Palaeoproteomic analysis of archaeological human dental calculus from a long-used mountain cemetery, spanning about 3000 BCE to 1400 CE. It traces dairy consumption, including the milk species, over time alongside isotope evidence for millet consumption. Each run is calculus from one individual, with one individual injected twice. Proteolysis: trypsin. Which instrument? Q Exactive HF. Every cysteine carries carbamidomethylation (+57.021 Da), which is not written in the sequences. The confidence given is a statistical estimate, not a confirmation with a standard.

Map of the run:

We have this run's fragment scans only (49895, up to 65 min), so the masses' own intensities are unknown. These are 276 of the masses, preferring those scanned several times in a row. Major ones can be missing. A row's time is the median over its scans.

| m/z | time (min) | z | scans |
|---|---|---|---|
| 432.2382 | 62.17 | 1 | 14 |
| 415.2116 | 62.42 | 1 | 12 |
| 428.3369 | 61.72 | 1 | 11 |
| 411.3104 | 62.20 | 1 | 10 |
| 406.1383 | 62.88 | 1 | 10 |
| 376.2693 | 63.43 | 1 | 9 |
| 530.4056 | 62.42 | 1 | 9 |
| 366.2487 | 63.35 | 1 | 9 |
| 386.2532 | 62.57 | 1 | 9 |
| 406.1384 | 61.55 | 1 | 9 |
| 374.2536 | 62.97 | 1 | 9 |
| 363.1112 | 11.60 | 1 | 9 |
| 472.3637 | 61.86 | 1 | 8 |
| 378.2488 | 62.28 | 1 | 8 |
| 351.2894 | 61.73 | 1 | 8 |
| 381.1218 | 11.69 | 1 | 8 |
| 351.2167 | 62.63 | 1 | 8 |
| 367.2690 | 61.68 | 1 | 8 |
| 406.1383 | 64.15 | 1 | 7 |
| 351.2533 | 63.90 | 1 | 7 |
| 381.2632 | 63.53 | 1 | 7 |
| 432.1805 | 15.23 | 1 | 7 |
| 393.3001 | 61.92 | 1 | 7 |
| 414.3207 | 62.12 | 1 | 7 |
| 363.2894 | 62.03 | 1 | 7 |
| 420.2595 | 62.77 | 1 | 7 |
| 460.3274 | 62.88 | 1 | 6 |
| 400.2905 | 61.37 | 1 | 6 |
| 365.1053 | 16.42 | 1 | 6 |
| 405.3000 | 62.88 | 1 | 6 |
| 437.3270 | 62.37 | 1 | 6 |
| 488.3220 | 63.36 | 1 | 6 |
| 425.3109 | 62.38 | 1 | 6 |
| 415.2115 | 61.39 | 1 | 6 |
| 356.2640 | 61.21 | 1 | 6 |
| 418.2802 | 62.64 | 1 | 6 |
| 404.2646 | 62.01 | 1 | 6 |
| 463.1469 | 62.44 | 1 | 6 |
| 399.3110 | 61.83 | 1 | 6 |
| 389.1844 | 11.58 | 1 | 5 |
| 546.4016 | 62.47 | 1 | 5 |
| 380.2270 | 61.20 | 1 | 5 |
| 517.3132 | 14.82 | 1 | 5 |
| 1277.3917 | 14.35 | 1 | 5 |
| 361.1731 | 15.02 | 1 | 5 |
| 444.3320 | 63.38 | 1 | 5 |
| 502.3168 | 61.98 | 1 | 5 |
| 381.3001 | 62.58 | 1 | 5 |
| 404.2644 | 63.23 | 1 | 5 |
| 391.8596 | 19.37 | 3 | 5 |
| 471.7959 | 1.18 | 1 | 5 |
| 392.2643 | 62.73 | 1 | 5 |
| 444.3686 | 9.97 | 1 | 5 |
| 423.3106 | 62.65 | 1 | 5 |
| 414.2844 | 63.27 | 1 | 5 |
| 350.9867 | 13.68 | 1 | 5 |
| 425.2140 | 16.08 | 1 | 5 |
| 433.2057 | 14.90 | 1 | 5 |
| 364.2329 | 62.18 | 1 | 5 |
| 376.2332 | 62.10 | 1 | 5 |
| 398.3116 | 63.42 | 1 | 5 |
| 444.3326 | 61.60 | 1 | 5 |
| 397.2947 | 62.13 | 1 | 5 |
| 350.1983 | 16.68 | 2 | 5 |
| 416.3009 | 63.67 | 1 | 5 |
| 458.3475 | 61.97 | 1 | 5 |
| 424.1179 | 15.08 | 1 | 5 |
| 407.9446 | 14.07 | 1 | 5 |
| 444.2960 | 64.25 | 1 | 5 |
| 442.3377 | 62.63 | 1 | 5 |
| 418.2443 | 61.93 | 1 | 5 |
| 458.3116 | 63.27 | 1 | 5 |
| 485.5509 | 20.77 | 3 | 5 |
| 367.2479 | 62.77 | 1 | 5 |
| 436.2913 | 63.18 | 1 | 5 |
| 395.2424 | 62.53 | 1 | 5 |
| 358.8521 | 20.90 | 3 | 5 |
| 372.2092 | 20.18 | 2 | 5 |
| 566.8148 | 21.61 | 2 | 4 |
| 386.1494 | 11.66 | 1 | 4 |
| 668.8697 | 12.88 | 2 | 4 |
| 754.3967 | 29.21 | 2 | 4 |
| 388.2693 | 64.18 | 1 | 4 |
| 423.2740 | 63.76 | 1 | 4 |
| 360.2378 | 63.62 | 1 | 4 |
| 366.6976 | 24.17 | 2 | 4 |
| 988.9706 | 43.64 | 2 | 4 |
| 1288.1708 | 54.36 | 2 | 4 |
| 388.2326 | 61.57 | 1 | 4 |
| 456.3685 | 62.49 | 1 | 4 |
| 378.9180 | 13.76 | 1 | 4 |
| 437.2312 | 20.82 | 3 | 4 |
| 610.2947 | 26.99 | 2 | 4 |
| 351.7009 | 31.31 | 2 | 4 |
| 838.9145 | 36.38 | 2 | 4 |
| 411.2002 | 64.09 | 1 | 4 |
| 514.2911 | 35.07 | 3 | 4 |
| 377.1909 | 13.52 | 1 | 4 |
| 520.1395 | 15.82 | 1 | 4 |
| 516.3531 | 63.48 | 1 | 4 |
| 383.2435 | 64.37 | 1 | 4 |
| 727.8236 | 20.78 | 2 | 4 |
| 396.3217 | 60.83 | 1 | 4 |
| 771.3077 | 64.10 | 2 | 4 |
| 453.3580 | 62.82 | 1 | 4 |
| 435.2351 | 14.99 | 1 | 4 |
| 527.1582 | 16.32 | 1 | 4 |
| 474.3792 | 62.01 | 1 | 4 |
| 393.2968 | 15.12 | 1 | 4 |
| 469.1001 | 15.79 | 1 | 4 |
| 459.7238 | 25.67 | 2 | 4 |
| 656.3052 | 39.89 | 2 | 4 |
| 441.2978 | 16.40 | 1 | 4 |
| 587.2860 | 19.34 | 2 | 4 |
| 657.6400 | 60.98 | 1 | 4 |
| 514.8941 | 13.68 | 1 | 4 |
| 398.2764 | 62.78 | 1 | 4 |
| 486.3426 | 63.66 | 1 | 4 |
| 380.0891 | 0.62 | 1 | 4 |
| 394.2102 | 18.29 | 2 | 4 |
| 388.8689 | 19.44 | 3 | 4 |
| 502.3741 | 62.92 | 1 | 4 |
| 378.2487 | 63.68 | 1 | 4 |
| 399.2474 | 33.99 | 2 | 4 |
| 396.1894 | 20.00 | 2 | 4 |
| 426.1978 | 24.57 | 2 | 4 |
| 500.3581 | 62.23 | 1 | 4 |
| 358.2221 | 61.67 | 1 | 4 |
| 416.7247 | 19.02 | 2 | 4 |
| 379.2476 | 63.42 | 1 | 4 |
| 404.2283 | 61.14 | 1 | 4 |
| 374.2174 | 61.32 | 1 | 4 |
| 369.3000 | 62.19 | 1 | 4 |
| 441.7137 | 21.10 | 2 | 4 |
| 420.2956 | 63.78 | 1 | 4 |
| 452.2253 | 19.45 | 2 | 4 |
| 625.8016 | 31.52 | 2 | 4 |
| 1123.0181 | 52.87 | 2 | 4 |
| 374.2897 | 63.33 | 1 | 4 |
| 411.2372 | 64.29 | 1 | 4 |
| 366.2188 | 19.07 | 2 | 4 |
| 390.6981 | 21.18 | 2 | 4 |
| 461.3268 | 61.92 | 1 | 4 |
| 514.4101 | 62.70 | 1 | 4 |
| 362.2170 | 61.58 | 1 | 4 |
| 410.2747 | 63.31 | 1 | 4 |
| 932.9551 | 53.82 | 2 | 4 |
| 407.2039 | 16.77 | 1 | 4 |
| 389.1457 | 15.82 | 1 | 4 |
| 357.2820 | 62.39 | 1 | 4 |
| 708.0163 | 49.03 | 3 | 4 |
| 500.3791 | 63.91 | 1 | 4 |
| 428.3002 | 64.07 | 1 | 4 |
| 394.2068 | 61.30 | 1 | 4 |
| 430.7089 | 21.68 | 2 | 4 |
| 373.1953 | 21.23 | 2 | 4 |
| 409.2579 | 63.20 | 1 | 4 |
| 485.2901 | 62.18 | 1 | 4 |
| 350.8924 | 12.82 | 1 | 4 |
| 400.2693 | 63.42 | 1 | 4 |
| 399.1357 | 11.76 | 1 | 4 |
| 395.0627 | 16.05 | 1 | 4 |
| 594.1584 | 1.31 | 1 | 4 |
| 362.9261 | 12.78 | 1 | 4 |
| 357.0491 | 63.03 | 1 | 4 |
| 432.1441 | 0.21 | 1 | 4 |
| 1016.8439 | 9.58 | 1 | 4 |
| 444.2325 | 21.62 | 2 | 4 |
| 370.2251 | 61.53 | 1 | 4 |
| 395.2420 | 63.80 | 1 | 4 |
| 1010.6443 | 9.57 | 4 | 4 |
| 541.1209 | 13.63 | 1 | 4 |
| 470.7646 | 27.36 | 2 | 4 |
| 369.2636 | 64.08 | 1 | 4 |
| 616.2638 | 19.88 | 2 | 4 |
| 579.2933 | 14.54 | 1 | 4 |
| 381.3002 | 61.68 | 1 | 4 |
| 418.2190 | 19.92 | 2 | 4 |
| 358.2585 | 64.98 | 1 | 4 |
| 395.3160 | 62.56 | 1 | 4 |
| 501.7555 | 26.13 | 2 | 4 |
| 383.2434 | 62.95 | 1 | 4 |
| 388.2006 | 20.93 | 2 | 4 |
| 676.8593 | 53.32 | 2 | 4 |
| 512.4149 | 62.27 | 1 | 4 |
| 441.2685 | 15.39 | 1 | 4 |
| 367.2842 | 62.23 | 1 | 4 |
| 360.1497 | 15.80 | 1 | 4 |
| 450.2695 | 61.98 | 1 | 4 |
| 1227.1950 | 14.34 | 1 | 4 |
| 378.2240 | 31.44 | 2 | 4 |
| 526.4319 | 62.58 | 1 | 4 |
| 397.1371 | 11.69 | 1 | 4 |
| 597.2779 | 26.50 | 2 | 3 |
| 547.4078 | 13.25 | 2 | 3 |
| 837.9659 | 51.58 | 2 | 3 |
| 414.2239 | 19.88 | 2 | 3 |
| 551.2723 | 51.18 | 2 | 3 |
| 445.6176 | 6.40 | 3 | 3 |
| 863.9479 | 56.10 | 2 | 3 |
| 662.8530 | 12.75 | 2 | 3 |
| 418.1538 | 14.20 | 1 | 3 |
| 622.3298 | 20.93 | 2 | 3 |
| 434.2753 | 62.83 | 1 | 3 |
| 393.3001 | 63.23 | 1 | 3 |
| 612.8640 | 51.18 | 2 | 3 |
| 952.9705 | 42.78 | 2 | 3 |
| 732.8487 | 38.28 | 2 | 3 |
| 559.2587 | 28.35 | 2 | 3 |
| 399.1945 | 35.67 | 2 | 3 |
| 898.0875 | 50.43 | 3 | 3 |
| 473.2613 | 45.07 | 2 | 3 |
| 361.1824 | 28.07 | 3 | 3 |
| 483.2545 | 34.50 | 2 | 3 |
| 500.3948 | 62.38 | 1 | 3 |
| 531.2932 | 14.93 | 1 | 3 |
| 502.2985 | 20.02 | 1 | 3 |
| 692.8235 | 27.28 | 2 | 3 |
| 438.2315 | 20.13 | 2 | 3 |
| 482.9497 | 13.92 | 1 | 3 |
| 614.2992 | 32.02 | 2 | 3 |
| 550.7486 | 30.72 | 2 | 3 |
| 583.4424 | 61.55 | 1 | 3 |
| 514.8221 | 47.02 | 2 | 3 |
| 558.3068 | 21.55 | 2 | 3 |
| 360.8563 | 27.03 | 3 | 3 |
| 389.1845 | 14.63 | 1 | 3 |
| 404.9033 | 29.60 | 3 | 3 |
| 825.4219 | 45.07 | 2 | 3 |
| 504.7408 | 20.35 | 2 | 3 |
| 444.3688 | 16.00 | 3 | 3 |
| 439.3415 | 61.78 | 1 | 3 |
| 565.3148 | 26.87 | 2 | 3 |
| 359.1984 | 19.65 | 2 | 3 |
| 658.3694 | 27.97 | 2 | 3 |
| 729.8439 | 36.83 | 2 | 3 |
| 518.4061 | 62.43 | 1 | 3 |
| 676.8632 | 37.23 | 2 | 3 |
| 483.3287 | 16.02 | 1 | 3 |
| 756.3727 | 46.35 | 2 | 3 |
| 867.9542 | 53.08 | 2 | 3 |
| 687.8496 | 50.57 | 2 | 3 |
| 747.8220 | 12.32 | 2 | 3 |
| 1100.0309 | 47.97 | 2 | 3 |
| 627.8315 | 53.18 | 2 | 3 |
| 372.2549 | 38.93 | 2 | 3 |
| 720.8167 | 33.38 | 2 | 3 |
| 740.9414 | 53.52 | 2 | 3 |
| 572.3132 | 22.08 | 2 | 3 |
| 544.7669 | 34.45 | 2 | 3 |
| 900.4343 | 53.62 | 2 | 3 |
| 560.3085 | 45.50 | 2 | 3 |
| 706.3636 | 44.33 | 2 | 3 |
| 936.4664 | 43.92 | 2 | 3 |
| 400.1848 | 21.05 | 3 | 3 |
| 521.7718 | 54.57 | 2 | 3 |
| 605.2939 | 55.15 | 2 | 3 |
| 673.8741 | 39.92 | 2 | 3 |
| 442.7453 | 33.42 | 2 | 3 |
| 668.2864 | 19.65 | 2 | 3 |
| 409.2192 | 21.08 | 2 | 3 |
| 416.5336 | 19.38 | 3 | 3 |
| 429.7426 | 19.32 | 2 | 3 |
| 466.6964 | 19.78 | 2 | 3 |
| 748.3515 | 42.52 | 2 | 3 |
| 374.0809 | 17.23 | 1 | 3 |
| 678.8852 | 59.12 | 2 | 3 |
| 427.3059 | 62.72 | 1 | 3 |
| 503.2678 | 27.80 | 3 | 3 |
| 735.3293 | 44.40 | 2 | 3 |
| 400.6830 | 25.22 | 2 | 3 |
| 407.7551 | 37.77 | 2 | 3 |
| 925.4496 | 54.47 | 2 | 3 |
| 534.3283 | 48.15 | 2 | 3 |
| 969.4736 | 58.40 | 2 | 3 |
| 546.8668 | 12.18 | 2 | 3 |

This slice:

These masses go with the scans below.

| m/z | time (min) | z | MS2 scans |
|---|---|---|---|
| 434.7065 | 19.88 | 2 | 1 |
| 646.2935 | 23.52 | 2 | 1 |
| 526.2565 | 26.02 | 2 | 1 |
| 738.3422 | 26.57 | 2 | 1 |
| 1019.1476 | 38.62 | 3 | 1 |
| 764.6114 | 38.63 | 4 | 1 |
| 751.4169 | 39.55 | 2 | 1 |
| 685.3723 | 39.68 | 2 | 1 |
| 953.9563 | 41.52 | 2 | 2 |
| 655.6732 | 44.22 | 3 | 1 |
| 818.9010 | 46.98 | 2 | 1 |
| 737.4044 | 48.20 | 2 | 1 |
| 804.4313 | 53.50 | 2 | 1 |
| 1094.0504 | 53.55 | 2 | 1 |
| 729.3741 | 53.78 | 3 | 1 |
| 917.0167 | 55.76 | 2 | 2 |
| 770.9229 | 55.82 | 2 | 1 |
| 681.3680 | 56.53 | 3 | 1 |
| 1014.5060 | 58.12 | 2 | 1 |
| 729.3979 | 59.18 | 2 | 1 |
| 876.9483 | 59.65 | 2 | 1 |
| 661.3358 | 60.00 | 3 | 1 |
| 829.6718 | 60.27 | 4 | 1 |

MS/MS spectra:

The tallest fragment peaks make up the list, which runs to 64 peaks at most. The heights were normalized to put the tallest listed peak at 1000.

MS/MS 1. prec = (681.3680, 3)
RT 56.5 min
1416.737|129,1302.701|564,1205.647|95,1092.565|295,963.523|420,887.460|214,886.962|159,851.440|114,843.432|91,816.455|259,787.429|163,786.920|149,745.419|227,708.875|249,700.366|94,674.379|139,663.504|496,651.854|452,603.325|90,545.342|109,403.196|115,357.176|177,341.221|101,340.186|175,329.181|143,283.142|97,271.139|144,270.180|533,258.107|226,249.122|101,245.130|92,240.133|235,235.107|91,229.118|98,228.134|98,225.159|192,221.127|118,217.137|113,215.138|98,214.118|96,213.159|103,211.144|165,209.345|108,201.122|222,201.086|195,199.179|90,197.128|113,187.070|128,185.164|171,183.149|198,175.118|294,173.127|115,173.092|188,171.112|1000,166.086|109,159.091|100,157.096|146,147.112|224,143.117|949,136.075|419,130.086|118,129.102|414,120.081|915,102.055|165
Likeliest peptide: GLVAEGVNPLEFAAEQ(+0.98)LRK
Confidence: 0.95
Matched peaks: 102.055 imm(E); 120.081 imm(F); 129.102 y1-H2O; 130.086 y1-NH3; 143.117 a2; 147.112 y1; 157.096 int(GV); 171.112 b2; 173.092 int(AE-CO); 183.149 int(PL-CO); 185.164 int(LV-CO); 187.070 int(EG); 201.086 int(AE); 211.144 int(PL); 213.159 int(LV); 214.118 int(VN); 258.107 int(AEG); 270.180 b3; 271.139 int(GVN); 329.181 y5-NH3^2; 340.186 int(PLE); 341.221 b4; 357.176 int(VAEG); 545.342 y4; 603.325 y10^2; 651.854 y11^2; 674.379 y5; 700.366 y12-NH3^2; 708.875 y12^2; 745.419 y6; 786.920 y14^2; 787.429 y14^2 M+1; 816.455 y7; 851.440 y15^2; 886.962 y16^2; 887.460 y16^2 M+1; 963.523 y8; 1092.565 y9; 1205.647 y10; 1302.701 y11; 1416.737 y12

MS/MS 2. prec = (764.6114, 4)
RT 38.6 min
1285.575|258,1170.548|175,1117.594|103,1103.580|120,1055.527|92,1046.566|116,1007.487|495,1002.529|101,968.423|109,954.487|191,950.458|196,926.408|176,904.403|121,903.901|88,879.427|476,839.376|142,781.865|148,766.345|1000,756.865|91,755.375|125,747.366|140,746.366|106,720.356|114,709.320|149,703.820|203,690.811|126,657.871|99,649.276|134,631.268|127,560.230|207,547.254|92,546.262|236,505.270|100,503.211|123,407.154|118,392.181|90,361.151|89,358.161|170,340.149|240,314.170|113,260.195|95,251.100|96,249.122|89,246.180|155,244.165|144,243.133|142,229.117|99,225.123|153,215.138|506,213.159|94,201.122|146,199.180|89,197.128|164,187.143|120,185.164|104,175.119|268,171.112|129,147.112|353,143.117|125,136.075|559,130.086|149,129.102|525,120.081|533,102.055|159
Likeliest peptide: IKEGLTETTFEEDGVATGNHEYCVEVK
Confidence: 0.90
Matched peaks: 102.055 imm(E); 120.081 imm(F); 129.102 y1-H2O; 130.086 y1-NH3; 136.075 imm(Y); 147.112 y1; 246.180 y2; 703.820 y12^2; 781.865 y14^2; 839.376 y15^2; 903.901 y16^2; 904.403 y16^2 M+1; 968.423 y17^2

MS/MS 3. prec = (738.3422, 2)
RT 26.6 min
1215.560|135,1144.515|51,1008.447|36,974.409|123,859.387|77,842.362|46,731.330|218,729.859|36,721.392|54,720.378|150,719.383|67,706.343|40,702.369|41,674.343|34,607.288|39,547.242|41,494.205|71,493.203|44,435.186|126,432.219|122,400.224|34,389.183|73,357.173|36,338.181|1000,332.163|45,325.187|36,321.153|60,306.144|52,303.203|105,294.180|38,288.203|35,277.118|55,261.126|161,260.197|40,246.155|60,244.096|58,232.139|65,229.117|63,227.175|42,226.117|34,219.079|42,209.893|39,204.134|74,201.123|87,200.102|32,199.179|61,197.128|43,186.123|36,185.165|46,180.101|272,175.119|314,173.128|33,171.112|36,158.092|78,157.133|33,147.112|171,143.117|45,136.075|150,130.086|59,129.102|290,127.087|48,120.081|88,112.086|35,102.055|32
Likeliest peptide: IM(+15.99)AGLDQPSN(+0.98)GEAR
Confidence: 0.99
Matched peaks: 102.055 imm(E); 112.086 imm(R-NH3); 158.092 y1-NH3; 175.119 y1; 197.128 b2-CH4SO; 246.155 y2; 261.126 b2; 325.187 b4-CH4SO; 332.163 b3; 357.173 int(LDQ); 389.183 b4; 432.219 y4; 547.242 y5; 706.343 prec-CH4SO^2; 731.330 y7; 842.362 y8-NH3; 859.387 y8; 974.409 y9; 1144.515 y11; 1215.560 y12

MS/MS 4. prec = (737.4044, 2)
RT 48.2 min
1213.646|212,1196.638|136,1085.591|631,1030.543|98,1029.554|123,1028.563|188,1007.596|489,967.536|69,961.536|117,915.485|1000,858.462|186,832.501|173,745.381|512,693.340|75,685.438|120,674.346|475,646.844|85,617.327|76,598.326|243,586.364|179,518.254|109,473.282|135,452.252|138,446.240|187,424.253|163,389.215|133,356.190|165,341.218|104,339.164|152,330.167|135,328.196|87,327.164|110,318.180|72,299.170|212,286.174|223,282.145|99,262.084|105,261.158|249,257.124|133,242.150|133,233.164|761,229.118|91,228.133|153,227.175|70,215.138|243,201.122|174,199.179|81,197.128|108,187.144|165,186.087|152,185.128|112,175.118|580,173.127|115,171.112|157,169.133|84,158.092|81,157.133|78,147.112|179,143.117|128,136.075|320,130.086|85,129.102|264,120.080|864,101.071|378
Likeliest peptide: FIQGLGLAGVEVDR
Confidence: 0.99
Matched peaks: 101.071 imm(Q); 120.080 imm(F); 143.117 int(GL-CO); 157.133 int(LA-CO); 158.092 y1-NH3; 171.112 int(GL); 175.118 y1; 185.128 int(LA); 186.087 int(QG); 201.122 int(VE-CO); 228.133 int(GLG); 229.118 int(VE); 233.164 a2; 242.150 int(IQ); 261.158 b2; 299.170 int(IQG); 341.218 int(GLGL); 356.190 int(QGLG); 389.215 b3; 446.240 b4; 518.254 y4; 598.326 b6-H2O; 617.327 y5; 674.346 y6; 745.381 y7; 858.462 y8; 915.485 y9; 1028.563 y10; 1085.591 b11; 1213.646 y12

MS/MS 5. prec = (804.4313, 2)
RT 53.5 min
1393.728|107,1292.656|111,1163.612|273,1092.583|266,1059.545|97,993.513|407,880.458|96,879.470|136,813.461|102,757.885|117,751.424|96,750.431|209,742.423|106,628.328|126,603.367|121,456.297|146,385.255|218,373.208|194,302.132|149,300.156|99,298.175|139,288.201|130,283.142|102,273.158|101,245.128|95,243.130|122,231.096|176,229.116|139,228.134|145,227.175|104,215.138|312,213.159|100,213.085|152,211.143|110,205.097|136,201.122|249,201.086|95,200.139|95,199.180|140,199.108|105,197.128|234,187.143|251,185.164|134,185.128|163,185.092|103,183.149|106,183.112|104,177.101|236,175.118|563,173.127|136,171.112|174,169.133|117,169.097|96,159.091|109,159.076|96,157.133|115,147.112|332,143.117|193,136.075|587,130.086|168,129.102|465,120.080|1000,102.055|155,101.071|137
Likeliest peptide: LTTEAVNEFFAPIR
Confidence: 0.90
Matched peaks: 102.055 imm(E); 120.080 imm(F); 175.118 y1; 187.143 a2; 197.128 b2-H2O; 215.138 b2; 288.201 y2; 298.175 b3-H2O; 300.156 int(EAV); 302.132 int(TEA); 385.255 y3; 456.297 y4; 603.367 y5; 750.431 y6; 879.470 y7; 993.513 y8; 1092.583 y9; 1163.612 y10; 1292.656 y11; 1393.728 y12

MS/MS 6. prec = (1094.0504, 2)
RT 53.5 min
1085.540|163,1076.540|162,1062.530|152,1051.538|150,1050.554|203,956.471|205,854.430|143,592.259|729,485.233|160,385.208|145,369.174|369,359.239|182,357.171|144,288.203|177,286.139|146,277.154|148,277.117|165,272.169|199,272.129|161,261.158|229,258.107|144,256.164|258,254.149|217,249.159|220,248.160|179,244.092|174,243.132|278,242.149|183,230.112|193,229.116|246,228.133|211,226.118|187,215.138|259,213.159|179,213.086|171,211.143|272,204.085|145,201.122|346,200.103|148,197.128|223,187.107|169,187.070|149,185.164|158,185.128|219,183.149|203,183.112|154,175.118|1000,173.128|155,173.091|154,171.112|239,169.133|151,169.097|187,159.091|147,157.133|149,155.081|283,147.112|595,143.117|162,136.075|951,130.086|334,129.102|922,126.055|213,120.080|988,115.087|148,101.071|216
Likeliest peptide: no peptide assigned

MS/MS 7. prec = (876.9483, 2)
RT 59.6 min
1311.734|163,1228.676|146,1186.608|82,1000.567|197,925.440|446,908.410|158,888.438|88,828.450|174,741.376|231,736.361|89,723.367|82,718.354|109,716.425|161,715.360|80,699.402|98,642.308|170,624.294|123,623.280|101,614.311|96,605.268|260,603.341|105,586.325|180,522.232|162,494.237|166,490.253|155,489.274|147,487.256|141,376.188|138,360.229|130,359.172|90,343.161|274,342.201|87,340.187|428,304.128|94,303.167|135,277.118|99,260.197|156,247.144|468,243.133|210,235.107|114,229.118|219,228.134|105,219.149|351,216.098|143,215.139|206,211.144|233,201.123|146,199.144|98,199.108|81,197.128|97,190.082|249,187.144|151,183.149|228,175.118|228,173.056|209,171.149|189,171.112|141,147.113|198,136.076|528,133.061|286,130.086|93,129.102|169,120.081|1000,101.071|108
Likeliest peptide: FVLEPLEPGFGYTLGN
Confidence: 0.99
Matched peaks: 120.081 imm(F); 133.061 y1; 136.076 imm(Y); 173.056 y2-NH3; 190.082 y2; 219.149 a2; 247.144 b2; 303.167 y3; 340.187 int(LEP); 342.201 int(VLE); 359.172 int(PGFG); 360.229 b3; 489.274 b4; 522.232 int(PGFGY); 586.325 b5; 623.280 int(PGFGYT); 624.294 y6; 699.402 b6; 828.450 b7; 908.410 y9-NH3; 925.440 y9; 1186.608 b11

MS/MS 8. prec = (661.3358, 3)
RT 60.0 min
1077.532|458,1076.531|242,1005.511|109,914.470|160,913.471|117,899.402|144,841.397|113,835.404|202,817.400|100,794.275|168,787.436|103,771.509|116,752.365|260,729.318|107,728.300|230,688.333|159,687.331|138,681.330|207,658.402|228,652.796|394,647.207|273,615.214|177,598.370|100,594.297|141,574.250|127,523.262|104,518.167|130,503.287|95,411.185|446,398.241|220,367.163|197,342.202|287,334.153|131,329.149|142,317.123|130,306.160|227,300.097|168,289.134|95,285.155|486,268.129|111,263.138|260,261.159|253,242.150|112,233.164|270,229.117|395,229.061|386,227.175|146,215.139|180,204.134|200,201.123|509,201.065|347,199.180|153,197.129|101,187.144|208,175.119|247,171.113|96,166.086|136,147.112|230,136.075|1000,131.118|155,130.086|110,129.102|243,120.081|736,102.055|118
Likeliest peptide: DILLTIGN(+0.98)EIM(+15.99)ASANSFR
Confidence: 0.85
Other contenders: DILLTIGNEIM(+15.99)ASANSFR via the M+1 peak (0.05)
The 1 Da shift has two readings: isotope or deamidation.
Matched peaks for the leading candidate: 102.055 imm(E); 120.081 imm(F); 175.119 y1; 201.123 a2; 229.117 b2; 342.202 b3; 523.262 y4; 594.297 y5; 681.330 y6; 752.365 y7; 835.404 y8-CH4SO; 899.402 y8; 1077.532 y10-CH4SO

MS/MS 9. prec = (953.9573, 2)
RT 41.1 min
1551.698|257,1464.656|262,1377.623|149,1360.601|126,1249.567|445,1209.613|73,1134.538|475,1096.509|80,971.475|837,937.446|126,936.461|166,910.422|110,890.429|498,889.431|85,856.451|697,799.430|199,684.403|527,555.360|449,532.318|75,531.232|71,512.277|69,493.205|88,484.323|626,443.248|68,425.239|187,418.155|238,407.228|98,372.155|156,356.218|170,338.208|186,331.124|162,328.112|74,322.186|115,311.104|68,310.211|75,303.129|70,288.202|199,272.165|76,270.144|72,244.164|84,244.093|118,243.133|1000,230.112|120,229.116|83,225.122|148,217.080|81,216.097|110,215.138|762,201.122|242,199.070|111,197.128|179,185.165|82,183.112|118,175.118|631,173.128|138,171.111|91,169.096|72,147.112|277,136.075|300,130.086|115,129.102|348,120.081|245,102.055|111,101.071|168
Likeliest peptide: ELLSSQEYDGDN(+0.98)APVIR
Confidence: 0.95
Matched peaks: 101.071 imm(Q); 102.055 a1; 136.075 imm(Y); 169.096 int(AP); 173.128 int(LS-CO); 175.118 y1; 183.112 int(LS-H2O); 197.128 int(PV); 201.122 int(LS); 215.138 a2; 216.097 int(SQ); 225.122 b2-H2O; 243.133 b2; 288.202 y2; 303.129 int(SSQ); 310.211 int(PVI); 338.208 b3-H2O; 356.218 b3; 425.239 b4-H2O; 443.248 b4; 484.323 y4; 555.360 y5; 889.431 y16^2; 1249.567 y11; 1360.601 y12-NH3; 1377.623 y12; 1464.656 y13; 1551.698 y14

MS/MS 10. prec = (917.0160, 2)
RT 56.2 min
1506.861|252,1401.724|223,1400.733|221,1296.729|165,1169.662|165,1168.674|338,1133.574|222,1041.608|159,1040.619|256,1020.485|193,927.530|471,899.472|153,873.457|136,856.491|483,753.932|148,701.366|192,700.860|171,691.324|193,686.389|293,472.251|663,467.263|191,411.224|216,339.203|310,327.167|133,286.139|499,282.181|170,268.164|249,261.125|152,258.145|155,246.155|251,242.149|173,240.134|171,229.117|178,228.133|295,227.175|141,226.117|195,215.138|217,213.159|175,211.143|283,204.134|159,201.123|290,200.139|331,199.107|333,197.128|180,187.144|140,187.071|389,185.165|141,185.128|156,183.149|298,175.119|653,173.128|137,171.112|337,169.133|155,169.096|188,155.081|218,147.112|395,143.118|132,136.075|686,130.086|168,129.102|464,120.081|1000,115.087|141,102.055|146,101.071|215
Likeliest peptide: GAPTPLQQLAGITIPEAR
Confidence: 0.99
Matched peaks: 101.071 a2; 102.055 imm(E); 175.119 y1; 226.117 b3; 242.149 int(LAG); 246.155 y2; 327.167 b4; 339.203 int(PLQ); 411.224 int(IPEA); 467.263 int(PLQQ); 472.251 y4; 686.389 y6; 753.932 y14^2; 856.491 y8; 927.530 y9; 1040.619 y10; 1168.674 y11; 1296.729 y12; 1506.861 y14

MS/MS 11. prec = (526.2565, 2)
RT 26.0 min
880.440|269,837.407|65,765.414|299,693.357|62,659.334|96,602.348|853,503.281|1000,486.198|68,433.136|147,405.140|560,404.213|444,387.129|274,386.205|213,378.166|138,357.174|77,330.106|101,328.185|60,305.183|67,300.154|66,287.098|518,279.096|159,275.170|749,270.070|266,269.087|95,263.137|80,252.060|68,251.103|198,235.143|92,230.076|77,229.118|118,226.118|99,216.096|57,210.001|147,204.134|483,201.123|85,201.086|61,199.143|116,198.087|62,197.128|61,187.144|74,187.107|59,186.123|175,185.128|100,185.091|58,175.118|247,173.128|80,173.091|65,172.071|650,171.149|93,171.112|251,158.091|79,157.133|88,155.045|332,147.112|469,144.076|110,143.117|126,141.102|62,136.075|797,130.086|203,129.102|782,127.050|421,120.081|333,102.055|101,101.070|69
Likeliest peptide: GNDYVVEAGK
Confidence: 0.99
Matched peaks: 102.055 imm(E); 129.102 y1-H2O; 130.086 y1-NH3; 136.075 imm(Y); 144.076 a2; 147.112 y1; 155.045 b2-NH3; 171.149 int(VV-CO); 172.071 b2; 173.091 int(EA-CO); 186.123 y2-H2O; 187.107 y2-NH3; 199.143 int(VV); 201.086 int(EA); 201.123 int(VE-CO); 204.134 y2; 229.118 int(VE); 230.076 int(ND); 235.143 int(YV-CO); 251.103 int(DY-CO); 263.137 int(YV); 269.087 b3-H2O; 270.070 b3-NH3; 275.170 y3; 279.096 int(DY); 287.098 b3; 300.154 int(VEA); 328.185 int(VVE); 357.174 int(VEAG); 378.166 int(DYV); 386.205 y4-H2O; 404.213 y4; 433.136 b4-NH3; 503.281 y5; 602.348 y6; 765.414 y7; 880.440 y8

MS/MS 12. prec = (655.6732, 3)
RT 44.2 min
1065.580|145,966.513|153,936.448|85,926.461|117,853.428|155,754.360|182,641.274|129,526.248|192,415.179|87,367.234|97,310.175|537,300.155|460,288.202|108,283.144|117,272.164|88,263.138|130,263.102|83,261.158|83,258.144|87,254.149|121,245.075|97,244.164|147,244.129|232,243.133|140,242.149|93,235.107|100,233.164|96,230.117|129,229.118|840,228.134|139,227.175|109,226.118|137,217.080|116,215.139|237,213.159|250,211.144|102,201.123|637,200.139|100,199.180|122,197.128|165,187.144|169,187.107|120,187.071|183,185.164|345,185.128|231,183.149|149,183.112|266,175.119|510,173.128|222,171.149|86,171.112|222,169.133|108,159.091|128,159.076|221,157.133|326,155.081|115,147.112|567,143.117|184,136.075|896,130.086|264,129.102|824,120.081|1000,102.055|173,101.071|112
Likeliest peptide: IDALN(+0.98)EN(+0.98)KVLVLDTDYK
Confidence: 0.95
Matched peaks: 102.055 imm(E); 129.102 y1-H2O; 130.086 y1-NH3; 136.075 imm(Y); 147.112 y1; 201.123 a2; 229.118 b2; 300.155 b3; 310.175 y2; 415.179 int(DALN(+0.98)); 526.248 y4; 641.274 y5; 754.360 y6; 853.428 y7; 926.461 y16^2; 966.513 y8; 1065.580 y9

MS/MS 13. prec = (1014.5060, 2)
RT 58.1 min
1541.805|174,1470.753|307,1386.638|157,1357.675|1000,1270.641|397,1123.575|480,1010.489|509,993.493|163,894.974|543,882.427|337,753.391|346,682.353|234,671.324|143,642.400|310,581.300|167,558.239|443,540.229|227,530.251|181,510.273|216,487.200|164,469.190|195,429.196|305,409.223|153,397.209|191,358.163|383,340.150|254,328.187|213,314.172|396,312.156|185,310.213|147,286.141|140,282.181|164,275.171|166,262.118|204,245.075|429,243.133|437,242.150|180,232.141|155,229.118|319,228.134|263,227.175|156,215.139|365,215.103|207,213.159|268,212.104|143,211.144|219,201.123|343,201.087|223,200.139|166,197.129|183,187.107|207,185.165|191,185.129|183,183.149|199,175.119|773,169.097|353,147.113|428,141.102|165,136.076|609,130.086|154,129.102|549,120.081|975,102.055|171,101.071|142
Likeliest peptide: EN(+0.98)LEAISFLQEATATAYR
Confidence: 0.98
Matched peaks: 101.071 imm(Q); 102.055 a1; 120.081 imm(F); 136.076 imm(Y); 175.119 y1; 185.129 int(AI); 201.087 int(EA); 201.123 int(IS); 215.139 int(LE-CO); 229.118 int(N(+0.98)L); 242.150 int(LQ); 243.133 int(LE); 245.075 b2; 314.172 int(LEA); 340.150 b3-H2O; 358.163 b3; 409.223 y3; 429.196 int(N(+0.98)LEA); 469.190 b4-H2O; 487.200 b4; 510.273 y4; 540.229 b5-H2O; 558.239 b5; 581.300 y5; 671.324 b6; 682.353 y6; 753.391 y7; 882.427 y8; 1010.489 y9; 1123.575 y10; 1270.641 y11; 1357.675 y12; 1470.753 y13; 1541.805 y14

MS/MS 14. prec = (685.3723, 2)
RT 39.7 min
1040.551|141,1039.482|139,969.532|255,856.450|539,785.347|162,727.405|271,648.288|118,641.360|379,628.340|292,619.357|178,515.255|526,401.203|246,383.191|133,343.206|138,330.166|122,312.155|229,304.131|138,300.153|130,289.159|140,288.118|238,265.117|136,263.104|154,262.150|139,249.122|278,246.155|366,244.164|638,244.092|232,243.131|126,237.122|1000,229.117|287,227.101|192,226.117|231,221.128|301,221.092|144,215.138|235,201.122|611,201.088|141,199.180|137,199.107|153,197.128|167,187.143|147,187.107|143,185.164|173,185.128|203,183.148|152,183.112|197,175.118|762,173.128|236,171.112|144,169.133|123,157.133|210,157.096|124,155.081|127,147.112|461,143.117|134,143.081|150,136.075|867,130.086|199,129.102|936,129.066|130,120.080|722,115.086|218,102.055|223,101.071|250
Likeliest peptide: LSEAIEVLPENR
Confidence: 0.99
Matched peaks: 102.055 imm(E); 173.128 a2; 175.118 y1; 183.112 b2-H2O; 201.122 b2; 288.118 int(SEA); 289.159 y2; 312.155 b3-H2O; 330.166 b3; 383.191 b4-H2O; 401.203 b4; 515.255 y4; 628.340 y5; 727.405 y6; 856.450 y7; 969.532 y8

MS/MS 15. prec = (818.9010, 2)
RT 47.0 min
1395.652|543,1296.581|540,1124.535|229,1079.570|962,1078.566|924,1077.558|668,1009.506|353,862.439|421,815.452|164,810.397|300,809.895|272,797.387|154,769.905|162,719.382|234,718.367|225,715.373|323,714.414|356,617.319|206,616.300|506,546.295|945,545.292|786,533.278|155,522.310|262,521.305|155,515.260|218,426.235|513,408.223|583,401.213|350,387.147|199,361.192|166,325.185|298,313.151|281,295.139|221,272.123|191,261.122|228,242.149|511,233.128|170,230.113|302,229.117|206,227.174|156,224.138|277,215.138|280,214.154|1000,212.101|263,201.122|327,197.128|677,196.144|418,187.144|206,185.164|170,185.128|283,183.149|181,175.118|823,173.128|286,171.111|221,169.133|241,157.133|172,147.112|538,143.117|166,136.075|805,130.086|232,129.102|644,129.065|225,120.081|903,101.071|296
Likeliest peptide: QLVGDDFFVTNPER
Confidence: 0.99
Matched peaks: 101.071 a1; 120.081 imm(F); 175.118 y1; 214.154 a2; 224.138 b2-H2O; 242.149 b2; 272.123 int(VGD); 295.139 int(TNP-H2O); 313.151 int(TNP); 401.213 y3; 515.260 y4; 616.300 y5; 715.373 y6; 809.895 prec-H2O^2; 810.397 prec-H2O^2 M+1; 862.439 y7; 1009.506 y8; 1124.535 y9; 1296.581 y11; 1395.652 y12

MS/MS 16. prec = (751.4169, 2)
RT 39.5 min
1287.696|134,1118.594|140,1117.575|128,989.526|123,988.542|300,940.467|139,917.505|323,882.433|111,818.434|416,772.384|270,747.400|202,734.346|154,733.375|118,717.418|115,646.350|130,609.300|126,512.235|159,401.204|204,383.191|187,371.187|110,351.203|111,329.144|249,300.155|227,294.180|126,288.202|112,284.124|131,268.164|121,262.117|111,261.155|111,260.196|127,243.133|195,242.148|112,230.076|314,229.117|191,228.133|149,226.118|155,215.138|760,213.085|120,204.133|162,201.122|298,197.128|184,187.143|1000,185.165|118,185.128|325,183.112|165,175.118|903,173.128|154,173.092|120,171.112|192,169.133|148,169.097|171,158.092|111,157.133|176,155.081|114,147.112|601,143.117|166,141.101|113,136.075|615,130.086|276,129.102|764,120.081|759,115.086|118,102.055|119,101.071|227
Likeliest peptide: TIADLAVATNSGQIK
Confidence: 0.99
Matched peaks: 101.071 imm(Q); 129.102 y1-H2O; 130.086 y1-NH3; 147.112 y1; 187.143 a2; 197.128 b2-H2O; 215.138 b2; 242.148 int(AVA); 260.196 y2; 268.164 b3-H2O; 300.155 int(IAD); 383.191 b4-H2O; 401.204 b4; 646.350 y6; 747.400 y7; 818.434 y8; 917.505 y9; 988.542 y10; 1287.696 y13

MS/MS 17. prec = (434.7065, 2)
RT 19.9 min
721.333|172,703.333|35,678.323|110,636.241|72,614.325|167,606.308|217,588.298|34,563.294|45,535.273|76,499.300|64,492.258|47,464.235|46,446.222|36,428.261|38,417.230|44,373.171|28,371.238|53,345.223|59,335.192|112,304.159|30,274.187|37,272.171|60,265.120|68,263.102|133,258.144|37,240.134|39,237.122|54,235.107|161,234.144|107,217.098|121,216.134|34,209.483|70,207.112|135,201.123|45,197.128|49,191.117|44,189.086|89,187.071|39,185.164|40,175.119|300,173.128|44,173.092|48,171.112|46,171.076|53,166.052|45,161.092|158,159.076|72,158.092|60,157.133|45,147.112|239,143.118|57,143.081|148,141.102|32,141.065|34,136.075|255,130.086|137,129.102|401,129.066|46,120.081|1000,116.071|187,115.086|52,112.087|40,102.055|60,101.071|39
Likeliest peptide: FN(+0.98)AAETSK
Confidence: 0.99
Matched peaks: 102.055 imm(E); 120.081 imm(F); 129.102 y1-H2O; 130.086 y1-NH3; 147.112 y1; 216.134 y2-H2O; 234.144 y2; 235.107 a2; 263.102 b2; 335.192 y3; 373.171 int(AAET); 446.222 y4-H2O; 464.235 y4; 535.273 y5; 588.298 y6-H2O; 606.308 y6; 721.333 y7

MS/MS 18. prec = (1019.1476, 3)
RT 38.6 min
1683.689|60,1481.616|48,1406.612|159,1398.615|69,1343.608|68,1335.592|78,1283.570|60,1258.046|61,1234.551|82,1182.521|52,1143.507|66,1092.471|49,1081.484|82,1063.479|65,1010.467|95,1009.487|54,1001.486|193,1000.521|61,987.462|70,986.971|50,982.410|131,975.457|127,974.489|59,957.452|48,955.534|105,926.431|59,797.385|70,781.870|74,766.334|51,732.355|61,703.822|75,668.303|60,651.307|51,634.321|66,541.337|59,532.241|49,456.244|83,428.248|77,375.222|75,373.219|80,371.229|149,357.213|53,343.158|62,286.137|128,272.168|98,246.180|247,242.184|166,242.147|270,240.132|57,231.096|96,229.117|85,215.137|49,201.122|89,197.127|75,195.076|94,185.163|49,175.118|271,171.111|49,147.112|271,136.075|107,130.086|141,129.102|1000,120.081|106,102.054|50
The same neutral mass as scan 2, at another charge and at about the same time. Shared peaks include scan 2's y1, y2, y12^2 and y14^2.
Likeliest peptide: IKEGLTETTFEEDGVATGNHEYCVEVK
Confidence: 0.99
Matched peaks: 102.054 imm(E); 120.081 imm(F); 129.102 y1-H2O; 130.086 y1-NH3; 136.075 imm(Y); 147.112 y1; 242.184 b2; 246.180 y2; 343.158 int(DGVA); 357.213 y3-H2O; 371.229 b3; 375.222 y3; 428.248 b4; 532.241 y8^2; 541.337 b5; 634.321 y5; 668.303 y11^2; 703.822 y12^2; 781.870 y14^2; 797.385 y6; 926.431 y7; 1063.479 y8; 1092.471 y19^2; 1234.551 y10; 1258.046 y22^2; 1335.592 y11; 1398.615 y25-H2O^2; 1406.612 y12

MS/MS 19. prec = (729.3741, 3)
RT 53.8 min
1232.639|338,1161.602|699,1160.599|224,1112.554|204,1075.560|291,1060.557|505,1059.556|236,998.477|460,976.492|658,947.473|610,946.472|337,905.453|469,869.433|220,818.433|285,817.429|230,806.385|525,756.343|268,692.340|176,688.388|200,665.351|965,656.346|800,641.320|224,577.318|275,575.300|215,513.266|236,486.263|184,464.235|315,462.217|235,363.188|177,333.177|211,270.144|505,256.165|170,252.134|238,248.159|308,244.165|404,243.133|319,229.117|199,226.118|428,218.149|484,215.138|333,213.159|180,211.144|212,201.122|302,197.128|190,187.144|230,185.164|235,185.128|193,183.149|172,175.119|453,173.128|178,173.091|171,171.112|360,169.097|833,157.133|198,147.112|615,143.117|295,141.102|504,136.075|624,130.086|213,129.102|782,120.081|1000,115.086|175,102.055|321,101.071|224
Likeliest peptide: AALEQGADIEIVAVNDLTDTK
Confidence: 0.99
Matched peaks: 101.071 imm(Q); 102.055 imm(E); 115.086 a2; 129.102 y1-H2O; 130.086 y1-NH3; 147.112 y1; 173.091 y3-H2O^2; 248.159 y2; 256.165 b3; 363.188 y3; 464.235 y4; 513.266 b5; 577.318 y5; 641.320 b7; 692.340 y6; 756.343 b8; 806.385 y7; 869.433 b9; 905.453 y8; 976.492 y9; 998.477 b10; 1075.560 y10

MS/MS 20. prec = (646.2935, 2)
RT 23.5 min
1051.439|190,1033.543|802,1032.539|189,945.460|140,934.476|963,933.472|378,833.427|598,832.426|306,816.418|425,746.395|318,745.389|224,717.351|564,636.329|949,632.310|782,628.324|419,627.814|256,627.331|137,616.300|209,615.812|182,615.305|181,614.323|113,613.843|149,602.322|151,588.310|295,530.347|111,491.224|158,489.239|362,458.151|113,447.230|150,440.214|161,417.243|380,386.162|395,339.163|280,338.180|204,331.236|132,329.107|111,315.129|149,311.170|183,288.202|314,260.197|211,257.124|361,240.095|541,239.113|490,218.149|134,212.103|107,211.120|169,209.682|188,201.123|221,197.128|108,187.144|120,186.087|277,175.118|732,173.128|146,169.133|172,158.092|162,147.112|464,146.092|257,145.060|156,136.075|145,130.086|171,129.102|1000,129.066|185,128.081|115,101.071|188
Likeliest peptide: SGSDEVQ(+0.98)VGQQ(+0.98)R
Confidence: 0.60
Other contenders: SGSDEVQ(+0.98)VGQ(+0.98)QR (0.40)
The fragments leave the site open.
Matched peaks for the leading candidate: 101.071 imm(Q); 145.060 b2; 158.092 y1-NH3; 175.118 y1; 329.107 b4-H2O; 458.151 b5-H2O; 489.239 y4; 588.310 y5; 717.351 y6; 816.418 y7; 945.460 y8

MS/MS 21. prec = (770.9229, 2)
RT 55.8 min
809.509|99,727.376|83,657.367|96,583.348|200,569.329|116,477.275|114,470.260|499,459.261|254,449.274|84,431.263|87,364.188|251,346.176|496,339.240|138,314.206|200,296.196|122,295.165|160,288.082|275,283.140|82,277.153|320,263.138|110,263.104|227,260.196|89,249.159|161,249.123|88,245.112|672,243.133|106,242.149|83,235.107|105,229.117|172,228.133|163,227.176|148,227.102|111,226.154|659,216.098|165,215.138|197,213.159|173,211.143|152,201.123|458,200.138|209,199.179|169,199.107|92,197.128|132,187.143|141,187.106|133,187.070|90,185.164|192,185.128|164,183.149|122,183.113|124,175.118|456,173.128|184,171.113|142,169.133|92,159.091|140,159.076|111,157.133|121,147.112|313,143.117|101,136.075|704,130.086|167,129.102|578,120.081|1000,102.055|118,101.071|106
Likeliest peptide: GDDITMVLILPKPE
Confidence: 0.60
Other contenders: anything else (0.40)
Matched peaks: 102.055 imm(E); 227.102 y2-H2O; 245.112 y2; 288.082 b3; 470.260 y4; 583.348 y5; 809.509 y7

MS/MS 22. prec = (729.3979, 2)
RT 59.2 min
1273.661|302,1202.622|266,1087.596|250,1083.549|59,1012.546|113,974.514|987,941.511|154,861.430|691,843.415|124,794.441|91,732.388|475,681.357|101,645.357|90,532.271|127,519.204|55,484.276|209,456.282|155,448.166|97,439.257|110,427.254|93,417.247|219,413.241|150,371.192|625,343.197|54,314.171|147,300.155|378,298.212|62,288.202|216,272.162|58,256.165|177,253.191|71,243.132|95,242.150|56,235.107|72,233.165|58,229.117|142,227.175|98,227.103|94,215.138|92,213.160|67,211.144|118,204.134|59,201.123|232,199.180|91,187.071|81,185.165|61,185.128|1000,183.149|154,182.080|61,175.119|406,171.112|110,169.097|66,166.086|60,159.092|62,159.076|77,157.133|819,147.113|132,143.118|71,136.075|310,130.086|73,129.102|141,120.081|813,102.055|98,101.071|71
Likeliest peptide: ALADILESIDELR
Confidence: 0.99
Matched peaks: 102.055 imm(E); 157.133 a2; 159.076 int(AD-CO); 175.119 y1; 185.128 b2; 187.071 int(AD); 199.180 int(IL-CO); 201.123 int(SI); 215.138 int(LE-CO); 227.175 int(IL); 229.117 int(DI); 243.132 int(LE); 256.165 b3; 288.202 y2; 300.155 int(LAD); 343.197 a4; 371.192 b4; 413.241 int(LADI); 417.247 y3; 456.282 a5; 484.276 b5; 532.271 y4; 645.357 y5; 732.388 y6; 843.415 y7-H2O; 861.430 y7; 974.514 y8; 1087.596 y9; 1202.622 y10; 1273.661 y11

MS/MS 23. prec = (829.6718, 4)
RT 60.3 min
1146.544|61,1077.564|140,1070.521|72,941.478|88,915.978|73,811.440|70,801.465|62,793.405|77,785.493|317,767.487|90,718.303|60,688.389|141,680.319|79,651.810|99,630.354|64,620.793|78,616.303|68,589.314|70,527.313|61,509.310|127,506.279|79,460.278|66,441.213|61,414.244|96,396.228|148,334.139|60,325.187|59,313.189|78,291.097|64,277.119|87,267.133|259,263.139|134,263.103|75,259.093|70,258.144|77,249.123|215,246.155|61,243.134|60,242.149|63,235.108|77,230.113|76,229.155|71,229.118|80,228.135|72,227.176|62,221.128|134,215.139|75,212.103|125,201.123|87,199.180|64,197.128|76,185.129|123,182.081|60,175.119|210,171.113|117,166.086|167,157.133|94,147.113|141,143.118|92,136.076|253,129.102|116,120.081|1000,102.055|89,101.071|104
Likeliest peptide: GLSTGLGDEGGFAPN(+0.98)LDSNREALELIVEAIEK
Confidence: 0.40
Other contenders: GLSTGLGDEGGFAPNLDSN(+0.98)REALELIVEAIEK (0.40); anything else (0.20)
The fragments leave the site open.
Matched peaks for the leading candidate: 102.055 imm(E); 120.081 imm(F); 129.102 y1-H2O; 143.118 a2; 147.113 y1; 171.113 b2; 228.135 int(GLG); 258.144 b3; 460.278 y4; 589.314 y5; 688.389 y6; 801.465 y7; 1077.564 y19^2

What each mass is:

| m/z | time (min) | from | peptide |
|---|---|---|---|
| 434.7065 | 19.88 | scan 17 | FN(+0.98)AAETSK |
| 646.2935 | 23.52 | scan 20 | SGSDEVQ(+0.98)VGQQ(+0.98)R (site uncertain) |
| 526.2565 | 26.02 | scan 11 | GNDYVVEAGK |
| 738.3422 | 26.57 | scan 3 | IM(+15.99)AGLDQPSN(+0.98)GEAR |
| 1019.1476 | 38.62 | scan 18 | IKEGLTETTFEEDGVATGNHEYCVEVK |
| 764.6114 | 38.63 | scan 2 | IKEGLTETTFEEDGVATGNHEYCVEVK |
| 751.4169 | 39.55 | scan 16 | TIADLAVATNSGQIK |
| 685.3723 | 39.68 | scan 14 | LSEAIEVLPENR |
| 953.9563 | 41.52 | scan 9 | ELLSSQEYDGDN(+0.98)APVIR |
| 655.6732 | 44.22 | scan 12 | IDALN(+0.98)EN(+0.98)KVLVLDTDYK |
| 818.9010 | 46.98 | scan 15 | QLVGDDFFVTNPER |
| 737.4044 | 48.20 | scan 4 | FIQGLGLAGVEVDR |
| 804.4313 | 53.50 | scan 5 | LTTEAVNEFFAPIR |
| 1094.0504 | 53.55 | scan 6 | unassigned |
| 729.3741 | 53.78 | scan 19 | AALEQGADIEIVAVNDLTDTK |
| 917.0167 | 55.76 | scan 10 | GAPTPLQQLAGITIPEAR |
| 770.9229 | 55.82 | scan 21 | GDDITMVLILPKPE (uncertain) |
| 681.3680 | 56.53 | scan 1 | GLVAEGVNPLEFAAEQ(+0.98)LRK |
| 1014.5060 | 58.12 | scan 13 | EN(+0.98)LEAISFLQEATATAYR |
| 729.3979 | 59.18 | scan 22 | ALADILESIDELR |
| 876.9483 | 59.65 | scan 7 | FVLEPLEPGFGYTLGN |
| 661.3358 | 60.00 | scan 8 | DILLTIGN(+0.98)EIM(+15.99)ASANSFR |
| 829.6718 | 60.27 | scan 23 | GLSTGLGDEGGFAPN(+0.98)LDSNREALELIVEAIEK (only a guess) |